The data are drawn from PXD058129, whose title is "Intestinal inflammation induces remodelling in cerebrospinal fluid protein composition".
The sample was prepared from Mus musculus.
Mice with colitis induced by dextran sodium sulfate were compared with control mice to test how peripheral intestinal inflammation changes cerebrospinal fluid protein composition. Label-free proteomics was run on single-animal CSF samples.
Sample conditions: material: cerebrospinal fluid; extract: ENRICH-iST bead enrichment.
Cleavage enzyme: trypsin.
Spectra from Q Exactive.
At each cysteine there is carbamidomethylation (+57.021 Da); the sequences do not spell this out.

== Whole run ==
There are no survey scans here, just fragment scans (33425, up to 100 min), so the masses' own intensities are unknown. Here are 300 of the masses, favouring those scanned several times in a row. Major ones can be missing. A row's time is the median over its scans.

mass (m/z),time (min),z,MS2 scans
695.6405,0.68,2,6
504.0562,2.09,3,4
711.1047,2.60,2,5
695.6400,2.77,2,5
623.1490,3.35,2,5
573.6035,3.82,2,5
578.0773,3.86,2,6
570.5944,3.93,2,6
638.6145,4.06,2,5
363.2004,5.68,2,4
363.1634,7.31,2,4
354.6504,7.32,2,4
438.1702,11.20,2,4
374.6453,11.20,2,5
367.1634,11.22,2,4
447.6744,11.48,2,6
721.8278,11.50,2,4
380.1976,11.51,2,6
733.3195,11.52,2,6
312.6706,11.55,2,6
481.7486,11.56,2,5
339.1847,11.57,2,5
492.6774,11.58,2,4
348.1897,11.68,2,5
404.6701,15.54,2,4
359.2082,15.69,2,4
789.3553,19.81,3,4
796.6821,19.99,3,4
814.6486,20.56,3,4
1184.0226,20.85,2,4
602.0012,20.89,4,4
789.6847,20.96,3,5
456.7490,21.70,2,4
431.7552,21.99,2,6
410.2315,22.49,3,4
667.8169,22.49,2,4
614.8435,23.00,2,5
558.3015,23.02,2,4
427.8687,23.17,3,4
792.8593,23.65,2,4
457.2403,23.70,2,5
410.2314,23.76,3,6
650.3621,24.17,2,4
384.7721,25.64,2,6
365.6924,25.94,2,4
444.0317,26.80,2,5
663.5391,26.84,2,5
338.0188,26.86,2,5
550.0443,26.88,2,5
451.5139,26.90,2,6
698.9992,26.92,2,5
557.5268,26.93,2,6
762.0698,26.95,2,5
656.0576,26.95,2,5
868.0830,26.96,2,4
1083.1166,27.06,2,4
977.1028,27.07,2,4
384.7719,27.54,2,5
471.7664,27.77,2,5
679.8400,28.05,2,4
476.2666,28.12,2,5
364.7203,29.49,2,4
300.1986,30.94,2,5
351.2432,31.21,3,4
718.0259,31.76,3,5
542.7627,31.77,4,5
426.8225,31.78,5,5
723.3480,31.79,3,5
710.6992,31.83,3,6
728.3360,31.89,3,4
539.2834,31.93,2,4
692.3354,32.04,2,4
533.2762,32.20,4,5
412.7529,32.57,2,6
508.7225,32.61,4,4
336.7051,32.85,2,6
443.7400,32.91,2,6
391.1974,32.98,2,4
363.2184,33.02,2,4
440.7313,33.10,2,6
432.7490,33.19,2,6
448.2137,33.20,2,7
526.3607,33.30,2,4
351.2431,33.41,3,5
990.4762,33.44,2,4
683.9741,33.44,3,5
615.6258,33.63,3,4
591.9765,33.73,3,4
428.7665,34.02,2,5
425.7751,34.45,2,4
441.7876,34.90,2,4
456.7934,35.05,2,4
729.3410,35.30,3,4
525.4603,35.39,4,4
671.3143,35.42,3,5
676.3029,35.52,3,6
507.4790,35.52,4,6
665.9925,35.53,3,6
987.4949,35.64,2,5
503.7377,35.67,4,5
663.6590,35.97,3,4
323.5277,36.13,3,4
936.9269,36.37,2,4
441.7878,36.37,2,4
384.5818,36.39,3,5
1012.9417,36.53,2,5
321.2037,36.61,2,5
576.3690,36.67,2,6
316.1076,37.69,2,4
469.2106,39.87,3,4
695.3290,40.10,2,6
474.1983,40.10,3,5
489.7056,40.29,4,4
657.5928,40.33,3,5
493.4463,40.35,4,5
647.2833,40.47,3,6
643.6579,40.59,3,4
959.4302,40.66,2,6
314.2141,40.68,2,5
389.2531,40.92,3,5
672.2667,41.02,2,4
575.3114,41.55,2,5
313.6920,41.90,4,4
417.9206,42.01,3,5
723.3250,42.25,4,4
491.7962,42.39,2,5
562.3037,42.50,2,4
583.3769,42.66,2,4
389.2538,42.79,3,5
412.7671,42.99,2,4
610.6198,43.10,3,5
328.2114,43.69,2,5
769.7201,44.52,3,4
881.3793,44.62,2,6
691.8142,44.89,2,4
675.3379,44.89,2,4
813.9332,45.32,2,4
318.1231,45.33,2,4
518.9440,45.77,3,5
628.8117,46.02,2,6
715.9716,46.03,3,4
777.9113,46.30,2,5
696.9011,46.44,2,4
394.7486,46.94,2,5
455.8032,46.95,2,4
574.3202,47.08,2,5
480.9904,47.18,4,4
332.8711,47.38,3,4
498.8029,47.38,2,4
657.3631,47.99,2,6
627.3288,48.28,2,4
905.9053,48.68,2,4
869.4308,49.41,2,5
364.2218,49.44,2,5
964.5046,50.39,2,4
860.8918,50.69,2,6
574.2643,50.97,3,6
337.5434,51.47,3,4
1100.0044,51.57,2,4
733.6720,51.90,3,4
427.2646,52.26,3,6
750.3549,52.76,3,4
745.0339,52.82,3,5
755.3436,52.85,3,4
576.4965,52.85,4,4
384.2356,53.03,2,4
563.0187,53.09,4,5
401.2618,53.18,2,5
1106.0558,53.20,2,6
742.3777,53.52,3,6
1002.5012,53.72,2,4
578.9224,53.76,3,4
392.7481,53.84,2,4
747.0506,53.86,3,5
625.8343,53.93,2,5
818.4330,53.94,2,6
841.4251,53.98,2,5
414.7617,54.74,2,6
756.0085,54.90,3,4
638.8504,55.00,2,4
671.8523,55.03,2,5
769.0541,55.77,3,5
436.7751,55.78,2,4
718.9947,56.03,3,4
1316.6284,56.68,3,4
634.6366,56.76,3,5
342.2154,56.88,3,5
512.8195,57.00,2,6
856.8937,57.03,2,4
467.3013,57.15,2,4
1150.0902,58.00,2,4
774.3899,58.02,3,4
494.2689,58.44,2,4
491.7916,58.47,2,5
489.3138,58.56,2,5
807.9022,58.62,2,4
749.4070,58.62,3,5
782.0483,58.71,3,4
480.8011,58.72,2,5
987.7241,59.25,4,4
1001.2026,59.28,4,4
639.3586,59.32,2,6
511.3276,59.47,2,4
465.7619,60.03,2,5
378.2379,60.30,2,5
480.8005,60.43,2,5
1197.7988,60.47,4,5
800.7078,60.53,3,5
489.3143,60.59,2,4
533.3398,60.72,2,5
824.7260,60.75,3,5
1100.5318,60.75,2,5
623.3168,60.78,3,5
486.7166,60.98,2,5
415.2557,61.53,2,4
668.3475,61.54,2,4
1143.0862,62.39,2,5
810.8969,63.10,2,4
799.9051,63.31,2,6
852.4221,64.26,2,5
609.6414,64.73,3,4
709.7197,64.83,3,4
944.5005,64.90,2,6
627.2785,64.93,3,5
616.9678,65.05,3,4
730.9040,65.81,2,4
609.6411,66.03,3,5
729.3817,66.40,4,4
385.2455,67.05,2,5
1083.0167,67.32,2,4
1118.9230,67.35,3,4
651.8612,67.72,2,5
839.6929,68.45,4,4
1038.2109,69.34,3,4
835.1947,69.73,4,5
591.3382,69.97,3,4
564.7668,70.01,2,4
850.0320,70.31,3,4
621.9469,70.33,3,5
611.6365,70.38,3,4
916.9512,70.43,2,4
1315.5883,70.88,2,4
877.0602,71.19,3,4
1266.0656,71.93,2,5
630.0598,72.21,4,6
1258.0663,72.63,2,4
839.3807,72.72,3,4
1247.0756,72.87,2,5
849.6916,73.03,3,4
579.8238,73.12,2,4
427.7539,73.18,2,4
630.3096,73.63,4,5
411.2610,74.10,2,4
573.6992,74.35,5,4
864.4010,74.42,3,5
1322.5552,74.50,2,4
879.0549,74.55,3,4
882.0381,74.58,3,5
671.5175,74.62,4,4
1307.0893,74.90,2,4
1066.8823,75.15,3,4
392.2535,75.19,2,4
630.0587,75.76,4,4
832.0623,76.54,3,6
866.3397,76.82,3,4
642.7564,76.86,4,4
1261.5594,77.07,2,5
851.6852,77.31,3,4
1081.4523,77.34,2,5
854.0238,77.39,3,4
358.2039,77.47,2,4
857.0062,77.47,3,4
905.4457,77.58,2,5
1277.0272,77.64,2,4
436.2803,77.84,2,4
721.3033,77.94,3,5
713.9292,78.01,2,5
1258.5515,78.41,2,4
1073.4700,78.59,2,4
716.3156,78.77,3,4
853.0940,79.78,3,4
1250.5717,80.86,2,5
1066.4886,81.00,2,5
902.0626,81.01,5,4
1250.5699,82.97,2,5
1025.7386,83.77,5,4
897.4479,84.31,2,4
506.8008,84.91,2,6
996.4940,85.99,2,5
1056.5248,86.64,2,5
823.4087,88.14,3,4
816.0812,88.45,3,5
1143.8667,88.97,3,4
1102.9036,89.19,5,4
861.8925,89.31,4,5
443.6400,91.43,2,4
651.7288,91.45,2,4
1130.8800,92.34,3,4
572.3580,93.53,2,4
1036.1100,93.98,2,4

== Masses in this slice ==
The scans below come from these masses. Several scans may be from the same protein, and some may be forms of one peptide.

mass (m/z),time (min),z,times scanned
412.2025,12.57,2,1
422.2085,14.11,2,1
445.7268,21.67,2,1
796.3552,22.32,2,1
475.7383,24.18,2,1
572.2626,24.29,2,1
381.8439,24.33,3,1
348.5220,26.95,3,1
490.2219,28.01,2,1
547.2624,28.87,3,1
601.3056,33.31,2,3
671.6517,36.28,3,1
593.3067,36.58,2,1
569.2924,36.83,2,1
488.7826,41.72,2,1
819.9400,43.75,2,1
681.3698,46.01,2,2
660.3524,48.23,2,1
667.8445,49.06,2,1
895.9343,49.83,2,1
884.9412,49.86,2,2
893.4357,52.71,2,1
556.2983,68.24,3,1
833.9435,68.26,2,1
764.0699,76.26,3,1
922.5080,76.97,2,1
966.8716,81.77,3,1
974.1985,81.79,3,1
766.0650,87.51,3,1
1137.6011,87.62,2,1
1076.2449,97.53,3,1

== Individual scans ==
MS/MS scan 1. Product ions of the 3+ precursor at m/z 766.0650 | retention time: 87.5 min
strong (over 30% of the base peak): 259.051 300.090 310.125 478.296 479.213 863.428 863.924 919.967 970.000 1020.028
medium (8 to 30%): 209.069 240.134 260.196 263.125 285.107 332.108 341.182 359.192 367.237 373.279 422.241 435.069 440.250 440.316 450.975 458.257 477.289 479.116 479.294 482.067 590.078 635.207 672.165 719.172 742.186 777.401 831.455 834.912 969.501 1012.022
Top candidate: ASVTVLGDILGSAMQNTQDLLK and a sodium ion in place of a proton (+21.982 Da), position not fixed by the fragments
Match probability: 40%
Fragment annotation: y(16)(2+) isotope at 863.924, y(17)(2+) at 919.967, y(16)(2+) at 863.428, y(19)(2+) at 1020.028, b(4)-H2O at 341.182, b(5)-H2O at 440.250, b(3)-H2O at 240.134, y(18)(2+) at 969.501, y(3) at 373.279, y(7) at 831.455, b(4) at 359.192, y(15)(2+) at 834.912, y(2) at 260.196, b(5) at 458.257

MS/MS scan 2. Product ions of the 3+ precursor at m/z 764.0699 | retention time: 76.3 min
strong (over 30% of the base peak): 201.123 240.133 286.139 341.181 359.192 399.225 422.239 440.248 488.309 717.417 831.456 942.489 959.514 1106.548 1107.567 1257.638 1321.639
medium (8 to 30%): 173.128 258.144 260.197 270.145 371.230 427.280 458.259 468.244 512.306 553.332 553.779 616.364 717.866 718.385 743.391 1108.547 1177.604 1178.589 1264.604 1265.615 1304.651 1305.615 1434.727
Top candidate: ASVTVLGDILGSAM[Oxidation]QNTQDLLK
Match probability: 99%
Fragment annotation: y(12) at 1321.639, b(5)-H2O at 440.248, b(4)-H2O at 341.181, internal LGD at 286.139, y(7) at 831.456, y(8) at 959.514, internal VT at 201.123, b(4) at 359.192, y(9) at 1106.548, b(3)-H2O at 240.133, y(6) at 717.417, y(12)-CH4SO at 1257.638, y(8)-NH3 at 942.489, internal LGDI at 399.225, y(4) at 488.309, internal TVLG at 371.230, y(2) at 260.197, y(13) at 1434.727, b(3) at 258.144, y(5) at 616.364, b(5) at 458.259, internal VT-CO at 173.128, y(13)(2+) at 717.866, b(8) at 743.391, b(6)-H2O at 553.332, y(9)(2+) at 553.779

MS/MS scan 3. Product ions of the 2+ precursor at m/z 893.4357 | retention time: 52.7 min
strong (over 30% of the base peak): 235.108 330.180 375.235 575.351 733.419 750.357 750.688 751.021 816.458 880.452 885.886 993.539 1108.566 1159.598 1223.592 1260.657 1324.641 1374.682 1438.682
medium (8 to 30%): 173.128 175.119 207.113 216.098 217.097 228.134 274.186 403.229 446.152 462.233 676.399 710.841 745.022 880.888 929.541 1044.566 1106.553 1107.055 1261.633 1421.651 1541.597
Top candidate: FSINTDDIM[Oxidation]GTSLTVR
Match probability: 99%
Fragment annotation: y(8) at 880.452, y(7) at 733.419, y(11) at 1223.592, y(8)-CH4SO at 816.458, y(13) at 1438.682, y(12) at 1324.641, y(5) at 575.351, b(2) at 235.108, y(10) at 1108.566, y(9) at 993.539, y(3) at 375.235, y(13)-CH4SO at 1374.682, b(3)-H2O at 330.180, y(11)-CH4SO at 1159.598, y(13)-NH3 at 1421.651, y(9)-CH4SO at 929.541, y(10)-CH4SO at 1044.566, y(1) at 175.119, a(2) at 207.113, internal IN at 228.134, y(6) at 676.399, b(4) at 462.233, internal NT at 216.098, y(13)-H2O(2+) at 710.841, b(2)-H2O at 217.097, internal NTDD at 446.152, y(2) at 274.186

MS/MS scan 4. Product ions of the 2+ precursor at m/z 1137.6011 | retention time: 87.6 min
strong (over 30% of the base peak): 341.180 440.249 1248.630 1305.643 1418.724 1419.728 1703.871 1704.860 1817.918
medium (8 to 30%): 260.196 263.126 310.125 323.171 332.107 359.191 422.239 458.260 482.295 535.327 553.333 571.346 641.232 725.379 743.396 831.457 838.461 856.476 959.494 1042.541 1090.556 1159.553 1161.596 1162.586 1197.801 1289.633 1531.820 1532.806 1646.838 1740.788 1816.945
Relative to scan 2, the neutral mass is about 16.00 Da lighter. The peaks in common include that scan's b(4), b(5), b(8), y(2) and y(7). Moved by the same mass: that scan's y(9) to 1090.556, y(12) to 1305.643, y(13) to 1418.724.
Top candidate: ASVTVLGDILGSAMQNTQDLLK
Match probability: 99%
Fragment annotation: y(12) at 1305.643, y(16) isotope at 1704.860, y(13) isotope at 1419.728, y(13) at 1418.724, b(5)-H2O at 440.249, y(16) at 1703.871, y(11) at 1248.630, b(4)-H2O at 341.180, y(17) at 1816.945, b(5) at 458.260, y(9) at 1090.556, b(8) at 743.396, y(15) at 1646.838, b(9)-H2O at 838.461, b(6)-H2O at 553.333, y(10) at 1161.596, y(7) at 831.457, b(4) at 359.191, b(9) at 856.476, y(14) at 1531.820, b(6) at 571.346, b(8)-H2O at 725.379, y(2) at 260.196

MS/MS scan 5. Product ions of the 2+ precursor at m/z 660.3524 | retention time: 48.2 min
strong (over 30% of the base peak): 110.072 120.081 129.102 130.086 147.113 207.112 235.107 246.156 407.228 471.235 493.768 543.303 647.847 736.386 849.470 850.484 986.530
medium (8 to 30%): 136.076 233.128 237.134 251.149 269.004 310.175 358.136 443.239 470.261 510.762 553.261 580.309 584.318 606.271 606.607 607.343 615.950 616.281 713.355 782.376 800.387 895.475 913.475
Top candidate: SFVHLESLPYK
Match probability: 99%
Fragment annotation: y(3) at 407.228, b(2) at 235.107, y(8)(2+) at 493.768, immonium H at 110.072, a(2) at 207.112, y(1) at 147.113, y(7) at 849.470, y(8) at 986.530, y(1)-H2O at 129.102, y(9)(2+) at 543.303, b(4) at 471.235, y(6) at 736.386, immonium F at 120.081, y(1)-NH3 at 130.086, y(2) at 310.175, b(5) at 584.318, b(7) at 800.387, b(8) at 913.475, a(4) at 443.239, internal HL at 251.149, internal VH at 237.134, b(6) at 713.355, y(5) at 607.343, b(7)-H2O at 782.376, immonium Y at 136.076

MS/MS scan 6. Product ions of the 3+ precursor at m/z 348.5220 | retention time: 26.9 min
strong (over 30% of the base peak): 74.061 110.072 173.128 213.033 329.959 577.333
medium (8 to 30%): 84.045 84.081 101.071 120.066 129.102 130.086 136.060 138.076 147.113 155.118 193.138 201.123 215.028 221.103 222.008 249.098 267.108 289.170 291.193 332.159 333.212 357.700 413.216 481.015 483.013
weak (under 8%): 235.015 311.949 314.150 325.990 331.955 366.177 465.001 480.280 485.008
Top candidate: TVEHPFSVK
Match probability: 99%
Fragment annotation: a(2) at 173.128, y(5) at 577.333, y(1)(2+) at 74.061, immonium H at 110.072, immonium E-H2O at 84.045, y(1)-H2O at 129.102, y(1) at 147.113, y(7)-H2O(2+) at 413.216, immonium K-NH3 at 84.081, y(1)-NH3 at 130.086, b(2) at 201.123, y(6)(2+) at 357.700, y(3) at 333.212, y(5)(2+) at 289.170, internal PFS at 332.159, y(4) at 480.280, internal VEH at 366.177, internal PFS-H2O at 314.150

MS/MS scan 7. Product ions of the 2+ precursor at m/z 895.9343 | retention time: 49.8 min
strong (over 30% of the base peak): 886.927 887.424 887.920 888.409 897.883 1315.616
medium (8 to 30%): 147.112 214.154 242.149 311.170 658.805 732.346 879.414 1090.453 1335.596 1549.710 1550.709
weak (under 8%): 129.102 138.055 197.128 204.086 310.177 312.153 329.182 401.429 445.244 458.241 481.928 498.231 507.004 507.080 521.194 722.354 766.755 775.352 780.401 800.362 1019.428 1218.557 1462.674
Top candidate: QLSFPLSSEPTQGSYK with a sodium ion in place of a proton (+21.982 Da) (unlocalised)
Match probability: 40%
Fragment annotation: p-NH3(2+) isotope at 887.920, p-NH3(2+) at 887.424, y(12) at 1315.616, p-H2O(2+) at 886.927, a(2) at 214.154, b(2) at 242.149, y(1) at 147.112, b(3)-H2O at 311.170, y(14) at 1549.710, b(3) at 329.182, y(1)-H2O at 129.102, y(11) at 1218.557, y(13) at 1462.674, y(14)(2+) at 775.352, y(7) at 780.401, b(4)-H2O at 458.241, b(3)-NH3 at 312.153, y(2) at 310.177, internal LSFP at 445.244

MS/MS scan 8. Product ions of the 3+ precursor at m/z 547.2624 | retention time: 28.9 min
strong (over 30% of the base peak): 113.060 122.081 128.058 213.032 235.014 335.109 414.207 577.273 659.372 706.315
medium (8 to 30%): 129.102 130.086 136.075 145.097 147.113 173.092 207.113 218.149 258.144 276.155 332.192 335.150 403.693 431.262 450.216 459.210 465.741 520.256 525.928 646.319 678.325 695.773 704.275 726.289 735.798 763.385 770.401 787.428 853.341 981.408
Top candidate: RQEYEM[Oxidation]QLDVNAK
Match probability: 99%
Fragment annotation: b(5) at 706.315, b(4) at 577.273, b(3) at 414.207, y(6) at 659.372, y(1)-H2O at 129.102, y(1) at 147.113, y(3) at 332.192, y(7)-NH3 at 770.401, immonium Y at 136.075, y(7) at 787.428, p-CH4SO(3+) at 525.928, y(4) at 431.262, b(6) at 853.341, b(7) at 981.408, y(1)-NH3 at 130.086, y(2) at 218.149

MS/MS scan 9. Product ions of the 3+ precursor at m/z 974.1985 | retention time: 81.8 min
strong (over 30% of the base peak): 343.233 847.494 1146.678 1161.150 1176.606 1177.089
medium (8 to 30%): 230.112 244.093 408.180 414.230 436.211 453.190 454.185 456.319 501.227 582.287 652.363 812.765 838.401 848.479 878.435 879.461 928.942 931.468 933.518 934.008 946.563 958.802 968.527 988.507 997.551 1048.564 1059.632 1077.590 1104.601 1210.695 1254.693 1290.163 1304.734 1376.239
Top candidate: AVDQSVLLTKPEAELSASLVYDLLPVK + a sodium ion in place of a proton (+21.982 Da) (site open)
Match probability: 40%
Fragment annotation: y(3) at 343.233, y(21)(2+) at 1161.150, b(22)(2+) at 1176.606, y(10) at 1146.678, y(7) at 847.494, y(8) at 946.563, p-NH3(3+) at 968.527, internal DQ at 244.093, y(20)(2+) at 1104.601, y(12) at 1304.734, b(6)-H2O at 582.287, y(9) at 1059.632, y(18)(2+) at 997.551, b(5) at 501.227, b(17)-NH3(2+) at 879.461, y(22)(2+) at 1210.695, b(18)(2+) at 931.468, y(4) at 456.319

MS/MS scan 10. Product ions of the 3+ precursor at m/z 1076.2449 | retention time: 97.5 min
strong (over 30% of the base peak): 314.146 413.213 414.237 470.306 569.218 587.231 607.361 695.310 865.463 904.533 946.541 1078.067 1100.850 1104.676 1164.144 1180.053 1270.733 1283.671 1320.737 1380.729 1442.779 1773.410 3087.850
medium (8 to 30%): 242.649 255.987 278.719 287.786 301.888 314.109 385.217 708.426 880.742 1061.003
Top candidate: GGVEDEVTLSAYITIALLEM[Oxidation]SLPVTHPVVR isolated at M+1
Match probability: 90%
Fragment annotation: y(8) at 904.533, y(4) at 470.306, y(23)(2+) at 1270.733, y(17)(2+) at 946.541, b(6) at 587.231, y(12) at 1380.729, b(6)-H2O at 569.218, y(5) at 607.361, y(6) at 708.426

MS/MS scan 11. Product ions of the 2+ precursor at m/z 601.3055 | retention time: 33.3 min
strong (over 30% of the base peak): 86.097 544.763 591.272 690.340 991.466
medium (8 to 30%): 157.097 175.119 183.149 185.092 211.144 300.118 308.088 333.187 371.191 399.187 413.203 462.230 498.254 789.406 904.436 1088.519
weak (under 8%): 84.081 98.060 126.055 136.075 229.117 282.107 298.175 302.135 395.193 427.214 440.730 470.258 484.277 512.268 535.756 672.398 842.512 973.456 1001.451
Top candidate: LPSDVVEESAR
Match probability: 99%
Fragment annotation: y(10)(2+) at 544.763, y(9) at 991.466, y(6) at 690.340, y(5) at 591.272, immonium L/I at 86.097, internal PSD at 300.118, y(8) at 904.436, a(2) at 183.149, y(7) at 789.406, internal PSDV at 399.187, b(2) at 211.144, internal PS at 185.092, y(10) at 1088.519, b(4) at 413.203, internal PS-CO at 157.097, y(4) at 462.230, y(1) at 175.119, y(3) at 333.187, internal PSDVV at 498.254, y(10)-H2O(2+) at 535.756, a(5) at 484.277, internal PSD-H2O at 282.107, b(3) at 298.175, b(5) at 512.268, internal SDV at 302.135, b(4)-H2O at 395.193, y(9)-H2O at 973.456, internal VE at 229.117

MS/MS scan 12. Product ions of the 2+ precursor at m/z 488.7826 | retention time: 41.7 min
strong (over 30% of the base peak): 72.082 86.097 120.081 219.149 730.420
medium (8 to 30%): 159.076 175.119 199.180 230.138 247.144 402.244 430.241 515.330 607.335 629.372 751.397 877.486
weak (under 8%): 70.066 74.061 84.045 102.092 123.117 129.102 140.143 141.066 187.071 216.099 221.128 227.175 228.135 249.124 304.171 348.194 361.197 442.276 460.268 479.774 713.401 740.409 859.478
Top candidate: VFTNLNIR
Match probability: 99%
Fragment annotation: immonium F at 120.081, y(6) at 730.420, a(2) at 219.149, immonium V at 72.082, immonium L/I at 86.097, b(2) at 247.144, y(5) at 629.372, y(7)-H2O(2+) at 430.241, y(7) at 877.486, y(4) at 515.330, y(1) at 175.119, y(3) at 402.244, p-H2O(2+) at 479.774, internal FT at 249.124, y(7)-H2O at 859.478, b(3) at 348.194, internal FT-CO at 221.128, internal TN at 216.099, internal NL at 228.135, immonium T at 74.061

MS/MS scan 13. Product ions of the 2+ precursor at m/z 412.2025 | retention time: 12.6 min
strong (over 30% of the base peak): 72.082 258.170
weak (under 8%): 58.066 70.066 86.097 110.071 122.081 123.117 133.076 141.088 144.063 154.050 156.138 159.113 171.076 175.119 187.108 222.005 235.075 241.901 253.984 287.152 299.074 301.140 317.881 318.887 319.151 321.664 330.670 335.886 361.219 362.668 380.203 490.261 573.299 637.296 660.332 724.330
Top candidate: VSM[Oxidation]ESVR
Match probability: 99%
Fragment annotation: immonium V at 72.082, y(4) at 490.261, a(2) at 159.113, y(6) at 724.330, y(6)-CH4SO at 660.332, y(6)(2+) at 362.668, y(6)-CH4SO(2+) at 330.670, b(2) at 187.108, y(3) at 361.219, y(5) at 637.296, y(5)-CH4SO at 573.299, y(5)-CH4SO(2+) at 287.152, y(1) at 175.119, y(5)(2+) at 319.151, p-CH4SO(2+) at 380.203

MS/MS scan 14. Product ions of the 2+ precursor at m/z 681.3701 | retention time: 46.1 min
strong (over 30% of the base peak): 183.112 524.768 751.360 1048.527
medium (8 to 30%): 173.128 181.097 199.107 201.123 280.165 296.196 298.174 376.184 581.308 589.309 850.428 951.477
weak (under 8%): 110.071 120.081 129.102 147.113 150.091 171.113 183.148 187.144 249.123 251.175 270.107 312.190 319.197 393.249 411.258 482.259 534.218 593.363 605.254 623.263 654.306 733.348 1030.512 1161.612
Top candidate: VTLPTVPGDYTAK
Match probability: 99%
Fragment annotation: y(7) at 751.360, y(10) at 1048.527, y(10)(2+) at 524.768, b(2)-H2O at 183.112, b(3)-H2O at 296.196, internal PTV-H2O at 280.165, internal PT-H2O at 181.097, b(2) at 201.123, internal PT at 199.107, y(8) at 850.428, y(9) at 951.477, internal PTV at 298.174, a(2) at 173.128, y(11)(2+) at 581.308, y(7)(2+) at 376.184, y(4) at 482.259, y(1)-H2O at 129.102, internal PT-CO at 171.113, y(1) at 147.113, internal PGD at 270.107, b(4) at 411.258, internal TLP at 312.190, y(6) at 654.306, y(7)-H2O at 733.348, y(3) at 319.197, internal PGDYTA at 605.254, y(11) at 1161.612, b(6)-H2O at 593.363, y(10)-H2O at 1030.512, b(4)-H2O at 393.249, internal PGDYT at 534.218

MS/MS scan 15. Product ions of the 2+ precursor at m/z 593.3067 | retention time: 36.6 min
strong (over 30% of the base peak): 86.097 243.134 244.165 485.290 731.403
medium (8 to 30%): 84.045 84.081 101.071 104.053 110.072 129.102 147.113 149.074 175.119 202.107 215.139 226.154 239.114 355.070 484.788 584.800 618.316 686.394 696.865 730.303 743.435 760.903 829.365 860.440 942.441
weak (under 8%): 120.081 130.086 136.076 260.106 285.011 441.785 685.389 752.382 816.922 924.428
Top candidate: HTM[Oxidation]SWAVIPK
Match probability: 99%
Fragment annotation: y(2) at 244.165, immonium L/I at 86.097, immonium H at 110.072, immonium M at 104.053, y(1)-H2O at 129.102, immonium K-NH3 at 84.081, b(7) at 829.365, y(1) at 147.113, y(2)-H2O at 226.154, b(6) at 730.303, b(8) at 942.441, b(2) at 239.114, p-NH3(2+) at 584.800, y(1)-NH3 at 130.086

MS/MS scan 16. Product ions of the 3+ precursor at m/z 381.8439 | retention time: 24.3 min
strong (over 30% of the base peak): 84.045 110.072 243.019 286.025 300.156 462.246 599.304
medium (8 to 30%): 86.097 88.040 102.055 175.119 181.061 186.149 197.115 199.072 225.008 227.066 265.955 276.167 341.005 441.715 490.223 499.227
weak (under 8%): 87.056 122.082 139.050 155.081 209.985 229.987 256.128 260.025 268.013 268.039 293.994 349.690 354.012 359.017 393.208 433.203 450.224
Top candidate: EDNSVHWTR
Match probability: 99%
Fragment annotation: immonium E-H2O at 84.045, y(4)(2+) at 300.156, immonium H at 110.072, y(3) at 462.246, y(4) at 599.304, y(7)-NH3(2+) at 441.715, y(8)-NH3(2+) at 499.227, y(2) at 276.167, b(2)-H2O at 227.066, y(1) at 175.119, a(1) at 102.055, immonium D at 88.040, y(6)(2+) at 393.208, y(7)(2+) at 450.224, y(5)(2+) at 349.690, immonium N at 87.056

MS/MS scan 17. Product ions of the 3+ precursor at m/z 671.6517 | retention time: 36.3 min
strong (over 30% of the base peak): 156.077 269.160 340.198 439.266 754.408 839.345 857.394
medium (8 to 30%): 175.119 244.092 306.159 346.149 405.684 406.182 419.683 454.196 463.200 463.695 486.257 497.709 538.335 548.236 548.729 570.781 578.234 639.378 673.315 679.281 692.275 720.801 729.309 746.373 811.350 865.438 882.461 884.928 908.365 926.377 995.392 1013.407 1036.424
Top candidate: QQNSHGGFSSTQDTVVALH
Match probability: 90%
Fragment annotation: y(1) at 156.077, y(7) at 754.408, y(4) at 439.266, y(3) at 340.198, b(8)-NH3 at 839.345, y(2) at 269.160, b(9)-NH3 at 926.377, b(7)-NH3 at 692.275, y(6) at 639.378, y(5) at 538.335, b(9)-NH3(2+) at 463.695, y(8)-NH3 at 865.438, y(11)-NH3(2+) at 570.781, b(9)-H2O(2+) at 463.200, y(8) at 882.461, internal QD at 244.092, b(10)-NH3 at 1013.407, b(5)-NH3 at 578.234, b(14)-H2O(2+) at 729.309, b(8)-H2O(2+) at 419.683, b(7)-H2O(2+) at 346.149

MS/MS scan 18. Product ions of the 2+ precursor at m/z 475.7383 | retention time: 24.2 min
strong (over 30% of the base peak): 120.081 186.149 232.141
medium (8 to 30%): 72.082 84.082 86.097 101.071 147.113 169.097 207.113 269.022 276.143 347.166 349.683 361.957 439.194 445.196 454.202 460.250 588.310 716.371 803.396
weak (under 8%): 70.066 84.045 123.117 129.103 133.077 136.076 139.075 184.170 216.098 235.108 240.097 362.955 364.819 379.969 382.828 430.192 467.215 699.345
Top candidate: FSQQLDGR
Match probability: 99%
Fragment annotation: immonium F at 120.081, y(2) at 232.141, immonium Q at 101.071, a(2) at 207.113, y(6)-H2O(2+) at 349.683, y(5) at 588.310, immonium L/I at 86.097, y(3) at 347.166, y(4) at 460.250, y(6) at 716.371, y(7) at 803.396, internal SQ at 216.098, b(2) at 235.108, immonium Q-NH3 at 84.045, y(6)-NH3 at 699.345

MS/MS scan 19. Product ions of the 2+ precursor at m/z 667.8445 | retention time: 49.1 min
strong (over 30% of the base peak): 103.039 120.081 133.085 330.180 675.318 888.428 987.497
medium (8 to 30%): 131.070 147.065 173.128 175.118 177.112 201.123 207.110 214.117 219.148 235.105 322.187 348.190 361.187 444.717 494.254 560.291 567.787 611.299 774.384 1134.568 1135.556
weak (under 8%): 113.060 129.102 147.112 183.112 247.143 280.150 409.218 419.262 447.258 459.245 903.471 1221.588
Top candidate: LSFVNVDTHFR
Match probability: 99%
Fragment annotation: immonium F at 120.081, y(7) at 888.428, y(5) at 675.318, b(3)-H2O at 330.180, y(8) at 987.497, b(2) at 201.123, y(4) at 560.291, internal FV-CO at 219.148, y(6) at 774.384, a(2) at 173.128, b(3) at 348.190, y(9)(2+) at 567.787, y(9) at 1134.568, internal SF at 235.105, y(8)(2+) at 494.254, y(10)(2+) at 611.299, y(1) at 175.118, y(2) at 322.187, internal SF-CO at 207.110, y(7)(2+) at 444.717, internal VN at 214.117, internal FVN at 361.187, b(2)-H2O at 183.112, internal FV at 247.143, a(4) at 419.262, y(10) at 1221.588, b(4) at 447.258, y(3) at 459.245

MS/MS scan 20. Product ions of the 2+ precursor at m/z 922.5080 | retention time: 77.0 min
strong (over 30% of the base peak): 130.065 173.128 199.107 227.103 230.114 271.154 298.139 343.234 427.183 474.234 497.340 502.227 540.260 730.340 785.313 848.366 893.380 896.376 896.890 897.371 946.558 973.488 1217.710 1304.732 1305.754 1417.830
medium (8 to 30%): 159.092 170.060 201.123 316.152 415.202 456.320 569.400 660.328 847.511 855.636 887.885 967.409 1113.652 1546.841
Top candidate: PEAELSASLVYDLLPVK
Match probability: 99%
Fragment annotation: y(3) at 343.234, b(4) at 427.183, b(2) at 227.103, b(3) at 298.139, y(11) at 1217.710, y(12) at 1304.732, a(2) at 199.107, y(8) at 946.558, y(13) at 1417.830, b(5) at 540.260, y(5) at 569.400, y(4) at 456.320

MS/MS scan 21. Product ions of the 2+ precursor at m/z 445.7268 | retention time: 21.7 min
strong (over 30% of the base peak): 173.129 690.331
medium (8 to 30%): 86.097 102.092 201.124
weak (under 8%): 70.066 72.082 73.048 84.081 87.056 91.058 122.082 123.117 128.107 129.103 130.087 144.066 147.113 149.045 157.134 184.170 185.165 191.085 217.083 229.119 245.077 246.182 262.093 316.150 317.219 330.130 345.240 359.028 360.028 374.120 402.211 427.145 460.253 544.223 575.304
Top candidate: SLDEEAVK
Match probability: 99%
Fragment annotation: a(2) at 173.129, y(6) at 690.331, immonium L/I at 86.097, b(2) at 201.124, y(1) at 147.113, internal DEE at 374.120, immonium V at 72.082, y(5) at 575.304, internal DE at 245.077, y(2) at 246.182, y(1)-H2O at 129.103, y(1)-NH3 at 130.087, immonium K-NH3 at 84.081, y(3) at 317.219, y(7)(2+) at 402.211, b(3) at 316.150, internal LD at 229.119, internal EEA at 330.130, internal DE-CO at 217.083

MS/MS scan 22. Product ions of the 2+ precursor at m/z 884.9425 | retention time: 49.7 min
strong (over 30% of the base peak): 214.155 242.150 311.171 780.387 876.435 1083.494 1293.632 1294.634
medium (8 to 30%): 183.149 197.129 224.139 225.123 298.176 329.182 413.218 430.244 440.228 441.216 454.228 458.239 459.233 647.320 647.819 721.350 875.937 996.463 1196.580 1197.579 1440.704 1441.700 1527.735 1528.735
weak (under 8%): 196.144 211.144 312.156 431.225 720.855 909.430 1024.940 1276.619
Top candidate: QLSFPLSSEPTQGSYK
Match probability: 99%
Fragment annotation: y(12) isotope at 1294.634, y(12) at 1293.632, y(7) at 780.387, b(2) at 242.150, y(10) at 1083.494, p-NH3(2+) at 876.435, b(3)-H2O at 311.171, a(2) at 214.155, y(12)(2+) isotope at 647.819, p-H2O(2+) at 875.937, b(4)-H2O at 458.239, y(14) isotope at 1528.735, b(3) at 329.182, y(12)(2+) at 647.320, y(14) at 1527.735, y(9) at 996.463, b(14)-H2O at 1441.700, y(4) at 454.228, y(13) at 1440.704, y(11) isotope at 1197.579, y(11) at 1196.580, internal PL-CO at 183.149, b(2)-H2O at 224.139, y(13)(2+) isotope at 721.350, internal PLS at 298.176, b(2)-NH3 at 225.123, y(13)(2+) at 720.855, y(8) at 909.430, internal PL at 211.144, b(3)-NH3 at 312.156

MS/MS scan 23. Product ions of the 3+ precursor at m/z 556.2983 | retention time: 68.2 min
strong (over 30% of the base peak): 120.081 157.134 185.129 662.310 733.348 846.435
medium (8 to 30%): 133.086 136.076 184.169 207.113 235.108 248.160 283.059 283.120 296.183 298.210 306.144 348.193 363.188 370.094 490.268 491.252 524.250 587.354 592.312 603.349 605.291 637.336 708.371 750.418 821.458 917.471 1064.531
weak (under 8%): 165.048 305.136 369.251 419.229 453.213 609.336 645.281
Top candidate: ALLAYAFALAGNQDTK
Match probability: 99%
Fragment annotation: y(6) at 662.310, y(7) at 733.348, a(2) at 157.134, b(2) at 185.129, immonium F at 120.081, y(8) at 846.435, y(9) at 917.471, y(2) at 248.160, b(8) at 821.458, b(3) at 298.210, immonium Y at 136.076, b(7) at 750.418, y(10) at 1064.531, internal AY at 235.108, b(6) at 603.349, y(5) at 605.291, internal AYA at 306.144, y(4) at 491.252, y(3) at 363.188, internal AY-CO at 207.113, internal LAY at 348.193, y(6)-NH3 at 645.281, b(4) at 369.251, internal LAYA at 419.229, internal AYAF at 453.213

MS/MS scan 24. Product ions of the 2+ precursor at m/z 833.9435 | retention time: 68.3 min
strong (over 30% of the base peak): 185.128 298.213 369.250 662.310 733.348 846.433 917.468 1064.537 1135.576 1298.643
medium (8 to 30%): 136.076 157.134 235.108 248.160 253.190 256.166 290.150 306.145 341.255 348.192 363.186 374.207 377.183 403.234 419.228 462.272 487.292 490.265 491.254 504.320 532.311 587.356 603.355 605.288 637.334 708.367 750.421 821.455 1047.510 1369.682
The same neutral mass as scan 23, at another charge and at about the same time. Shared peaks include scan 23's y(2), y(3), y(5), y(6), y(7), y(8), y(9) and y(10).
Top candidate: ALLAYAFALAGNQDTK
Match probability: 99%
Fragment annotation: y(7) at 733.348, y(6) at 662.310, y(10) at 1064.537, y(8) at 846.433, y(9) at 917.468, y(11) at 1135.576, b(3) at 298.213, b(2) at 185.128, y(12) at 1298.643, b(4) at 369.250, internal LAYA at 419.228, y(13) at 1369.682, a(2) at 157.134, internal AYA at 306.145, b(6) at 603.355, internal AY at 235.108, b(5) at 532.311, b(7) at 750.421, y(5) at 605.288, b(8) at 821.455, internal ALA at 256.166, y(2) at 248.160, internal LAY at 348.192, y(3) at 363.186, immonium Y at 136.076, a(4) at 341.255, internal AFA at 290.150, y(10)-NH3 at 1047.510, a(5) at 504.320, internal AFAL at 403.234

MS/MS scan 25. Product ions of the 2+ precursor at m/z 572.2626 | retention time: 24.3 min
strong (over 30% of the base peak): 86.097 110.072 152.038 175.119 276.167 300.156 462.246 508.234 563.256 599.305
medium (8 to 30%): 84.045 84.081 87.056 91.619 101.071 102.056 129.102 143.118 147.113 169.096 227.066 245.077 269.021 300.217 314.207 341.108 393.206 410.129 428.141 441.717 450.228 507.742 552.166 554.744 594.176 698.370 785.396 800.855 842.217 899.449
Same neutral mass as scan 16, in a different charge state and at about the same time. Recurring here: that scan's y(1), y(2), y(3), y(4), y(4)(2+), y(6)(2+) and y(7)(2+).
Top candidate: EDNSVHWTR
Match probability: 99%
Fragment annotation: y(4) at 599.305, y(2) at 276.167, y(3) at 462.246, p-H2O(2+) at 563.256, immonium H at 110.072, y(4)(2+) at 300.156, y(1) at 175.119, y(7)(2+) at 450.228, a(1) at 102.056, y(5) at 698.370, b(2) at 245.077, b(2)-H2O at 227.066, b(4)-H2O at 428.141, y(7) at 899.449, immonium E-H2O at 84.045, y(6)(2+) at 393.206, b(3)-H2O at 341.108, y(7)-NH3(2+) at 441.717, immonium N at 87.056, y(8)(2+) at 507.742

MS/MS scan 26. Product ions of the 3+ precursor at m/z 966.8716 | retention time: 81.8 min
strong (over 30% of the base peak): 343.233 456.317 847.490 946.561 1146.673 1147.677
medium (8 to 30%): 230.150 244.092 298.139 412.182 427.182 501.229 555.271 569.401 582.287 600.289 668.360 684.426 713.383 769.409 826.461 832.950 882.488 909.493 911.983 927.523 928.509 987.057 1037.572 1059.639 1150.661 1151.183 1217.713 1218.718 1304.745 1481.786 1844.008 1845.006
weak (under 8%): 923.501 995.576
Relative to scan 20, this peptide measures about 1054.59 Da heavier. Recurring here: that scan's y(3), y(4), y(5), y(8), y(11) and y(12). Shifted by that mass: that scan's b(4) to 1481.786 (b(14) here).
Top candidate: AVDQSVLLTKPEAELSASLVYDLLPVK
Match probability: 99%
Fragment annotation: y(3) at 343.233, y(8) at 946.561, y(7) at 847.490, y(10) isotope at 1147.677, y(10) at 1146.673, y(4) at 456.317, y(12) at 1304.745, y(17) isotope at 1845.006, y(9) at 1059.639, y(11) isotope at 1218.718, y(6) at 684.426, y(11) at 1217.713, b(8) at 826.461, b(6)-H2O at 582.287, b(7) at 713.383, y(5) at 569.401, b(9) at 927.523, b(18)-NH3(2+) at 911.983, b(5) at 501.229, b(6) at 600.289, internal PEA at 298.139, b(13)-NH3(2+) at 668.360, internal TK at 230.150, y(17) at 1844.008, b(14) at 1481.786, b(16)-NH3(2+) at 832.950, internal DQ at 244.092, b(9)-H2O at 909.493, internal PEAE at 427.182

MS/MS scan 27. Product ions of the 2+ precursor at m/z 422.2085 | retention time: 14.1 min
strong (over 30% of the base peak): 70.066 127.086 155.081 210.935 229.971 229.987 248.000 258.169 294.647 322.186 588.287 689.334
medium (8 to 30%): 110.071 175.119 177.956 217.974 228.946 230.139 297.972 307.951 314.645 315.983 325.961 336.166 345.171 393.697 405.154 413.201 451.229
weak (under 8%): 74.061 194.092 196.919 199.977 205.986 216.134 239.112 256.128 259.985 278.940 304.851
Top candidate: GPTHEFR
Match probability: 99%
Fragment annotation: a(2) at 127.086, y(4)(2+) at 294.647, immonium P at 70.066, b(2) at 155.081, y(4) at 588.287, y(2) at 322.186, y(5) at 689.334, y(5)-H2O(2+) at 336.166, y(3) at 451.229, y(6)(2+) at 393.697, y(1) at 175.119, immonium H at 110.071, y(5)(2+) at 345.171, p-H2O(2+) at 413.201, b(3) at 256.128, internal TH at 239.112, immonium T at 74.061

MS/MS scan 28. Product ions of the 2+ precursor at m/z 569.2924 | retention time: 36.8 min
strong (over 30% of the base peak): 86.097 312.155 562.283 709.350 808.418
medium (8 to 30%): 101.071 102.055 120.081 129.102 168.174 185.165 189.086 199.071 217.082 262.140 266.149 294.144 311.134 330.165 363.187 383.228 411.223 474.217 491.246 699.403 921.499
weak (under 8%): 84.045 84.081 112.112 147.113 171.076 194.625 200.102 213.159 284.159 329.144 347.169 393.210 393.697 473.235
Top candidate: ESLVFAQTDK
Match probability: 99%
Fragment annotation: y(6) at 709.350, immonium L/I at 86.097, y(5) at 562.283, y(7) at 808.418, b(3)-H2O at 312.155, y(1)-H2O at 129.102, b(2)-H2O at 199.071, y(3) at 363.187, b(2) at 217.082, b(3) at 330.165, immonium Q at 101.071, b(4)-H2O at 411.223, y(4) at 491.246, immonium F at 120.081, internal LV-CO at 185.165, a(2) at 189.086, a(1) at 102.055, y(8) at 921.499, y(4)-NH3 at 474.217, y(2) at 262.140, y(1) at 147.113, internal FAQ at 347.169, internal LV at 213.159, immonium K-NH3 at 84.081, internal AQ at 200.102, immonium E-H2O at 84.045, y(4)-H2O at 473.235

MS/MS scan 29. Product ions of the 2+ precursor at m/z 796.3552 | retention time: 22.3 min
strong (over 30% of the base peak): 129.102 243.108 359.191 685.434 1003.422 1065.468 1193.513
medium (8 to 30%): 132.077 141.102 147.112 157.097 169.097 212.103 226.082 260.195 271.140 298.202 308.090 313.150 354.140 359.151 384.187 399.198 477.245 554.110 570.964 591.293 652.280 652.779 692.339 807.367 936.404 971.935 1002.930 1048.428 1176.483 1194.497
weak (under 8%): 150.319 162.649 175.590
Top candidate: GVNQQEEDTNGCLK
Match probability: 99%
Fragment annotation: y(10) at 1193.513, internal NQ at 243.108, a(2) at 129.102, y(8) at 936.404, y(7) at 807.367, y(10)-NH3 at 1176.483, y(4) at 477.245, y(9)-NH3 at 1048.428, y(1) at 147.112, y(6) at 692.339, b(2) at 157.097, b(3) at 271.140, y(5) at 591.293, y(2) at 260.195, b(4) at 399.198, y(11)-NH3(2+) at 652.779, y(11)-H2O(2+) at 652.280

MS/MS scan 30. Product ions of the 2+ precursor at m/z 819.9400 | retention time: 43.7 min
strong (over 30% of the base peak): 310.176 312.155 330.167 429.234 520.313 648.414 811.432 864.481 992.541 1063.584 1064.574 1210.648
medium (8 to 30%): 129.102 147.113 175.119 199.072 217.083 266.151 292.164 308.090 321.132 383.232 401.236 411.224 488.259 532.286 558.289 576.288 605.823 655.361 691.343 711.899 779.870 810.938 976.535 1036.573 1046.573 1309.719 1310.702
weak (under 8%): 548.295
Compared with scan 28, the neutral mass is about 501.30 Da heavier. Recurring here: that scan's b(2), b(3) and y(1). Shifted by that mass: scan 28's y(3) to 864.481 (y(7) here), y(4) to 992.541 (y(8) here), y(5) to 1063.584 (y(9) here), y(6) to 1210.648 (y(10) here), y(7) to 1309.719 (y(11) here).
Top candidate: ESLVFAQTDKPIYK
Match probability: 99%
Fragment annotation: y(10) at 1210.648, b(3) at 330.167, y(9) at 1063.584, b(3)-H2O at 312.155, y(4) at 520.313, y(2) at 310.176, y(8) at 992.541, y(7) at 864.481, b(4) at 429.234, y(5) at 648.414, p-NH3(2+) at 811.432, b(4)-H2O at 411.224, b(2) at 217.083, y(1) at 147.113, p-H2O(2+) at 810.938, y(11)(2+) at 655.361, y(10)(2+) at 605.823, y(11) at 1309.719, y(1)-H2O at 129.102, b(2)-H2O at 199.072, a(4) at 401.236, y(12)(2+) at 711.899, y(2)-H2O at 292.164, y(9)(2+) at 532.286, b(5)-H2O at 558.289, y(8)-NH3(2+) at 488.259

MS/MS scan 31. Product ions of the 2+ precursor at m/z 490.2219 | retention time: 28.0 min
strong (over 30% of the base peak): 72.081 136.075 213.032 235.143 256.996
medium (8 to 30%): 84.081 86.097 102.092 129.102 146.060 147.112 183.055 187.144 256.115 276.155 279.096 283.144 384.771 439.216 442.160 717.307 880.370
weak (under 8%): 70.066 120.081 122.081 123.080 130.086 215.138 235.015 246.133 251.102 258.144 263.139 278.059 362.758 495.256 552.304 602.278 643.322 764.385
Top candidate: VYDYYEK
Match probability: 99%
Fragment annotation: immonium Y at 136.075, immonium V at 72.081, a(2) at 235.143, y(5) at 717.307, y(6) at 880.370, y(1) at 147.112, immonium K-NH3 at 84.081, y(3) at 439.216, y(1)-H2O at 129.102, y(2) at 276.155, internal YD at 279.096, internal YDY at 442.160, y(1)-NH3 at 130.086, y(4) at 602.278, y(2)-H2O at 258.144, internal YD-CO at 251.102, b(2) at 263.139

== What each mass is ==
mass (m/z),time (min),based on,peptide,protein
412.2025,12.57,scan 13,VSM[Oxidation]ESVR,A2m
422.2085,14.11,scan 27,GPTHEFR,A2m
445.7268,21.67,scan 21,SLDEEAVK,A2m
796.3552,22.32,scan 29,GVNQQEEDTNGCLK,A2m
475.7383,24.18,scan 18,FSQQLDGR,A2m
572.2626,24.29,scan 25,EDNSVHWTR,A2m
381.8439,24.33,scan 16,EDNSVHWTR,A2m
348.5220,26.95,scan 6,TVEHPFSVK,A2m
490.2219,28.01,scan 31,VYDYYEK,A2m
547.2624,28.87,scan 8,RQEYEM[Oxidation]QLDVNAK,A2m
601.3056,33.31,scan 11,LPSDVVEESAR,A2m
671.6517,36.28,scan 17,QQNSHGGFSSTQDTVVALH,A2m
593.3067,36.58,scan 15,HTM[Oxidation]SWAVIPK,A2m
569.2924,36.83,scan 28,ESLVFAQTDK,A2m
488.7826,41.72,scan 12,VFTNLNIR,A2m
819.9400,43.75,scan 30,ESLVFAQTDKPIYK,A2m
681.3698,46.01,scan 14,VTLPTVPGDYTAK,A2m
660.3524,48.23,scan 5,SFVHLESLPYK,A2m
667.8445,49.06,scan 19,LSFVNVDTHFR,A2m
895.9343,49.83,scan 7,"QLSFPLSSEPTQGSYK plus a sodium ion in place of a proton (+21.982 Da), site not determined (only a guess)","A2m, if the peptide is right"
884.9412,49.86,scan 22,QLSFPLSSEPTQGSYK,A2m
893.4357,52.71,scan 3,FSINTDDIM[Oxidation]GTSLTVR,A2m
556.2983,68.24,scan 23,ALLAYAFALAGNQDTK,A2m
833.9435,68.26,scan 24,ALLAYAFALAGNQDTK,A2m
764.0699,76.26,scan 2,ASVTVLGDILGSAM[Oxidation]QNTQDLLK,A2m
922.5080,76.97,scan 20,PEAELSASLVYDLLPVK,A2m
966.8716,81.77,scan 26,AVDQSVLLTKPEAELSASLVYDLLPVK,A2m
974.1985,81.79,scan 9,AVDQSVLLTKPEAELSASLVYDLLPVK with a sodium ion in place of a proton (+21.982 Da); the site is not settled (only a guess),"A2m, if the peptide is right"
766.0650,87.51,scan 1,"ASVTVLGDILGSAMQNTQDLLK and a sodium ion in place of a proton (+21.982 Da), position not fixed by the fragments (only a guess)","A2m, if the peptide is right"
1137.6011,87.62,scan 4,ASVTVLGDILGSAMQNTQDLLK,A2m
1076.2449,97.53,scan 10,GGVEDEVTLSAYITIALLEM[Oxidation]SLPVTHPVVR isolated at M+1,A2m

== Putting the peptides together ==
- Scans 2, 3, 4, 5, 6, 8, 10, 11, 12, 13, 14, 15, 16, 17, 18, 19, 20, 21, 22, 23, 24, 25, 26, 27, 28, 29, 30 and 31: 25 peptides of Alpha-2-macroglobulin-P (A2m, Q6GQT1). These scans cover residues 69-75, 115-121, 132-145, 195-210, 220-228, 296-303, 319-331, 356-366, 413-428, 463-473, 605-631, 639-652, 685-692, 854-863, 935-967, 1093-1122, 1148-1163, 1169-1185, 1241-1259, 1303-1315 and 1449-1455 of its 1474 residues. Scans 1, 7 and 9 may belong here too.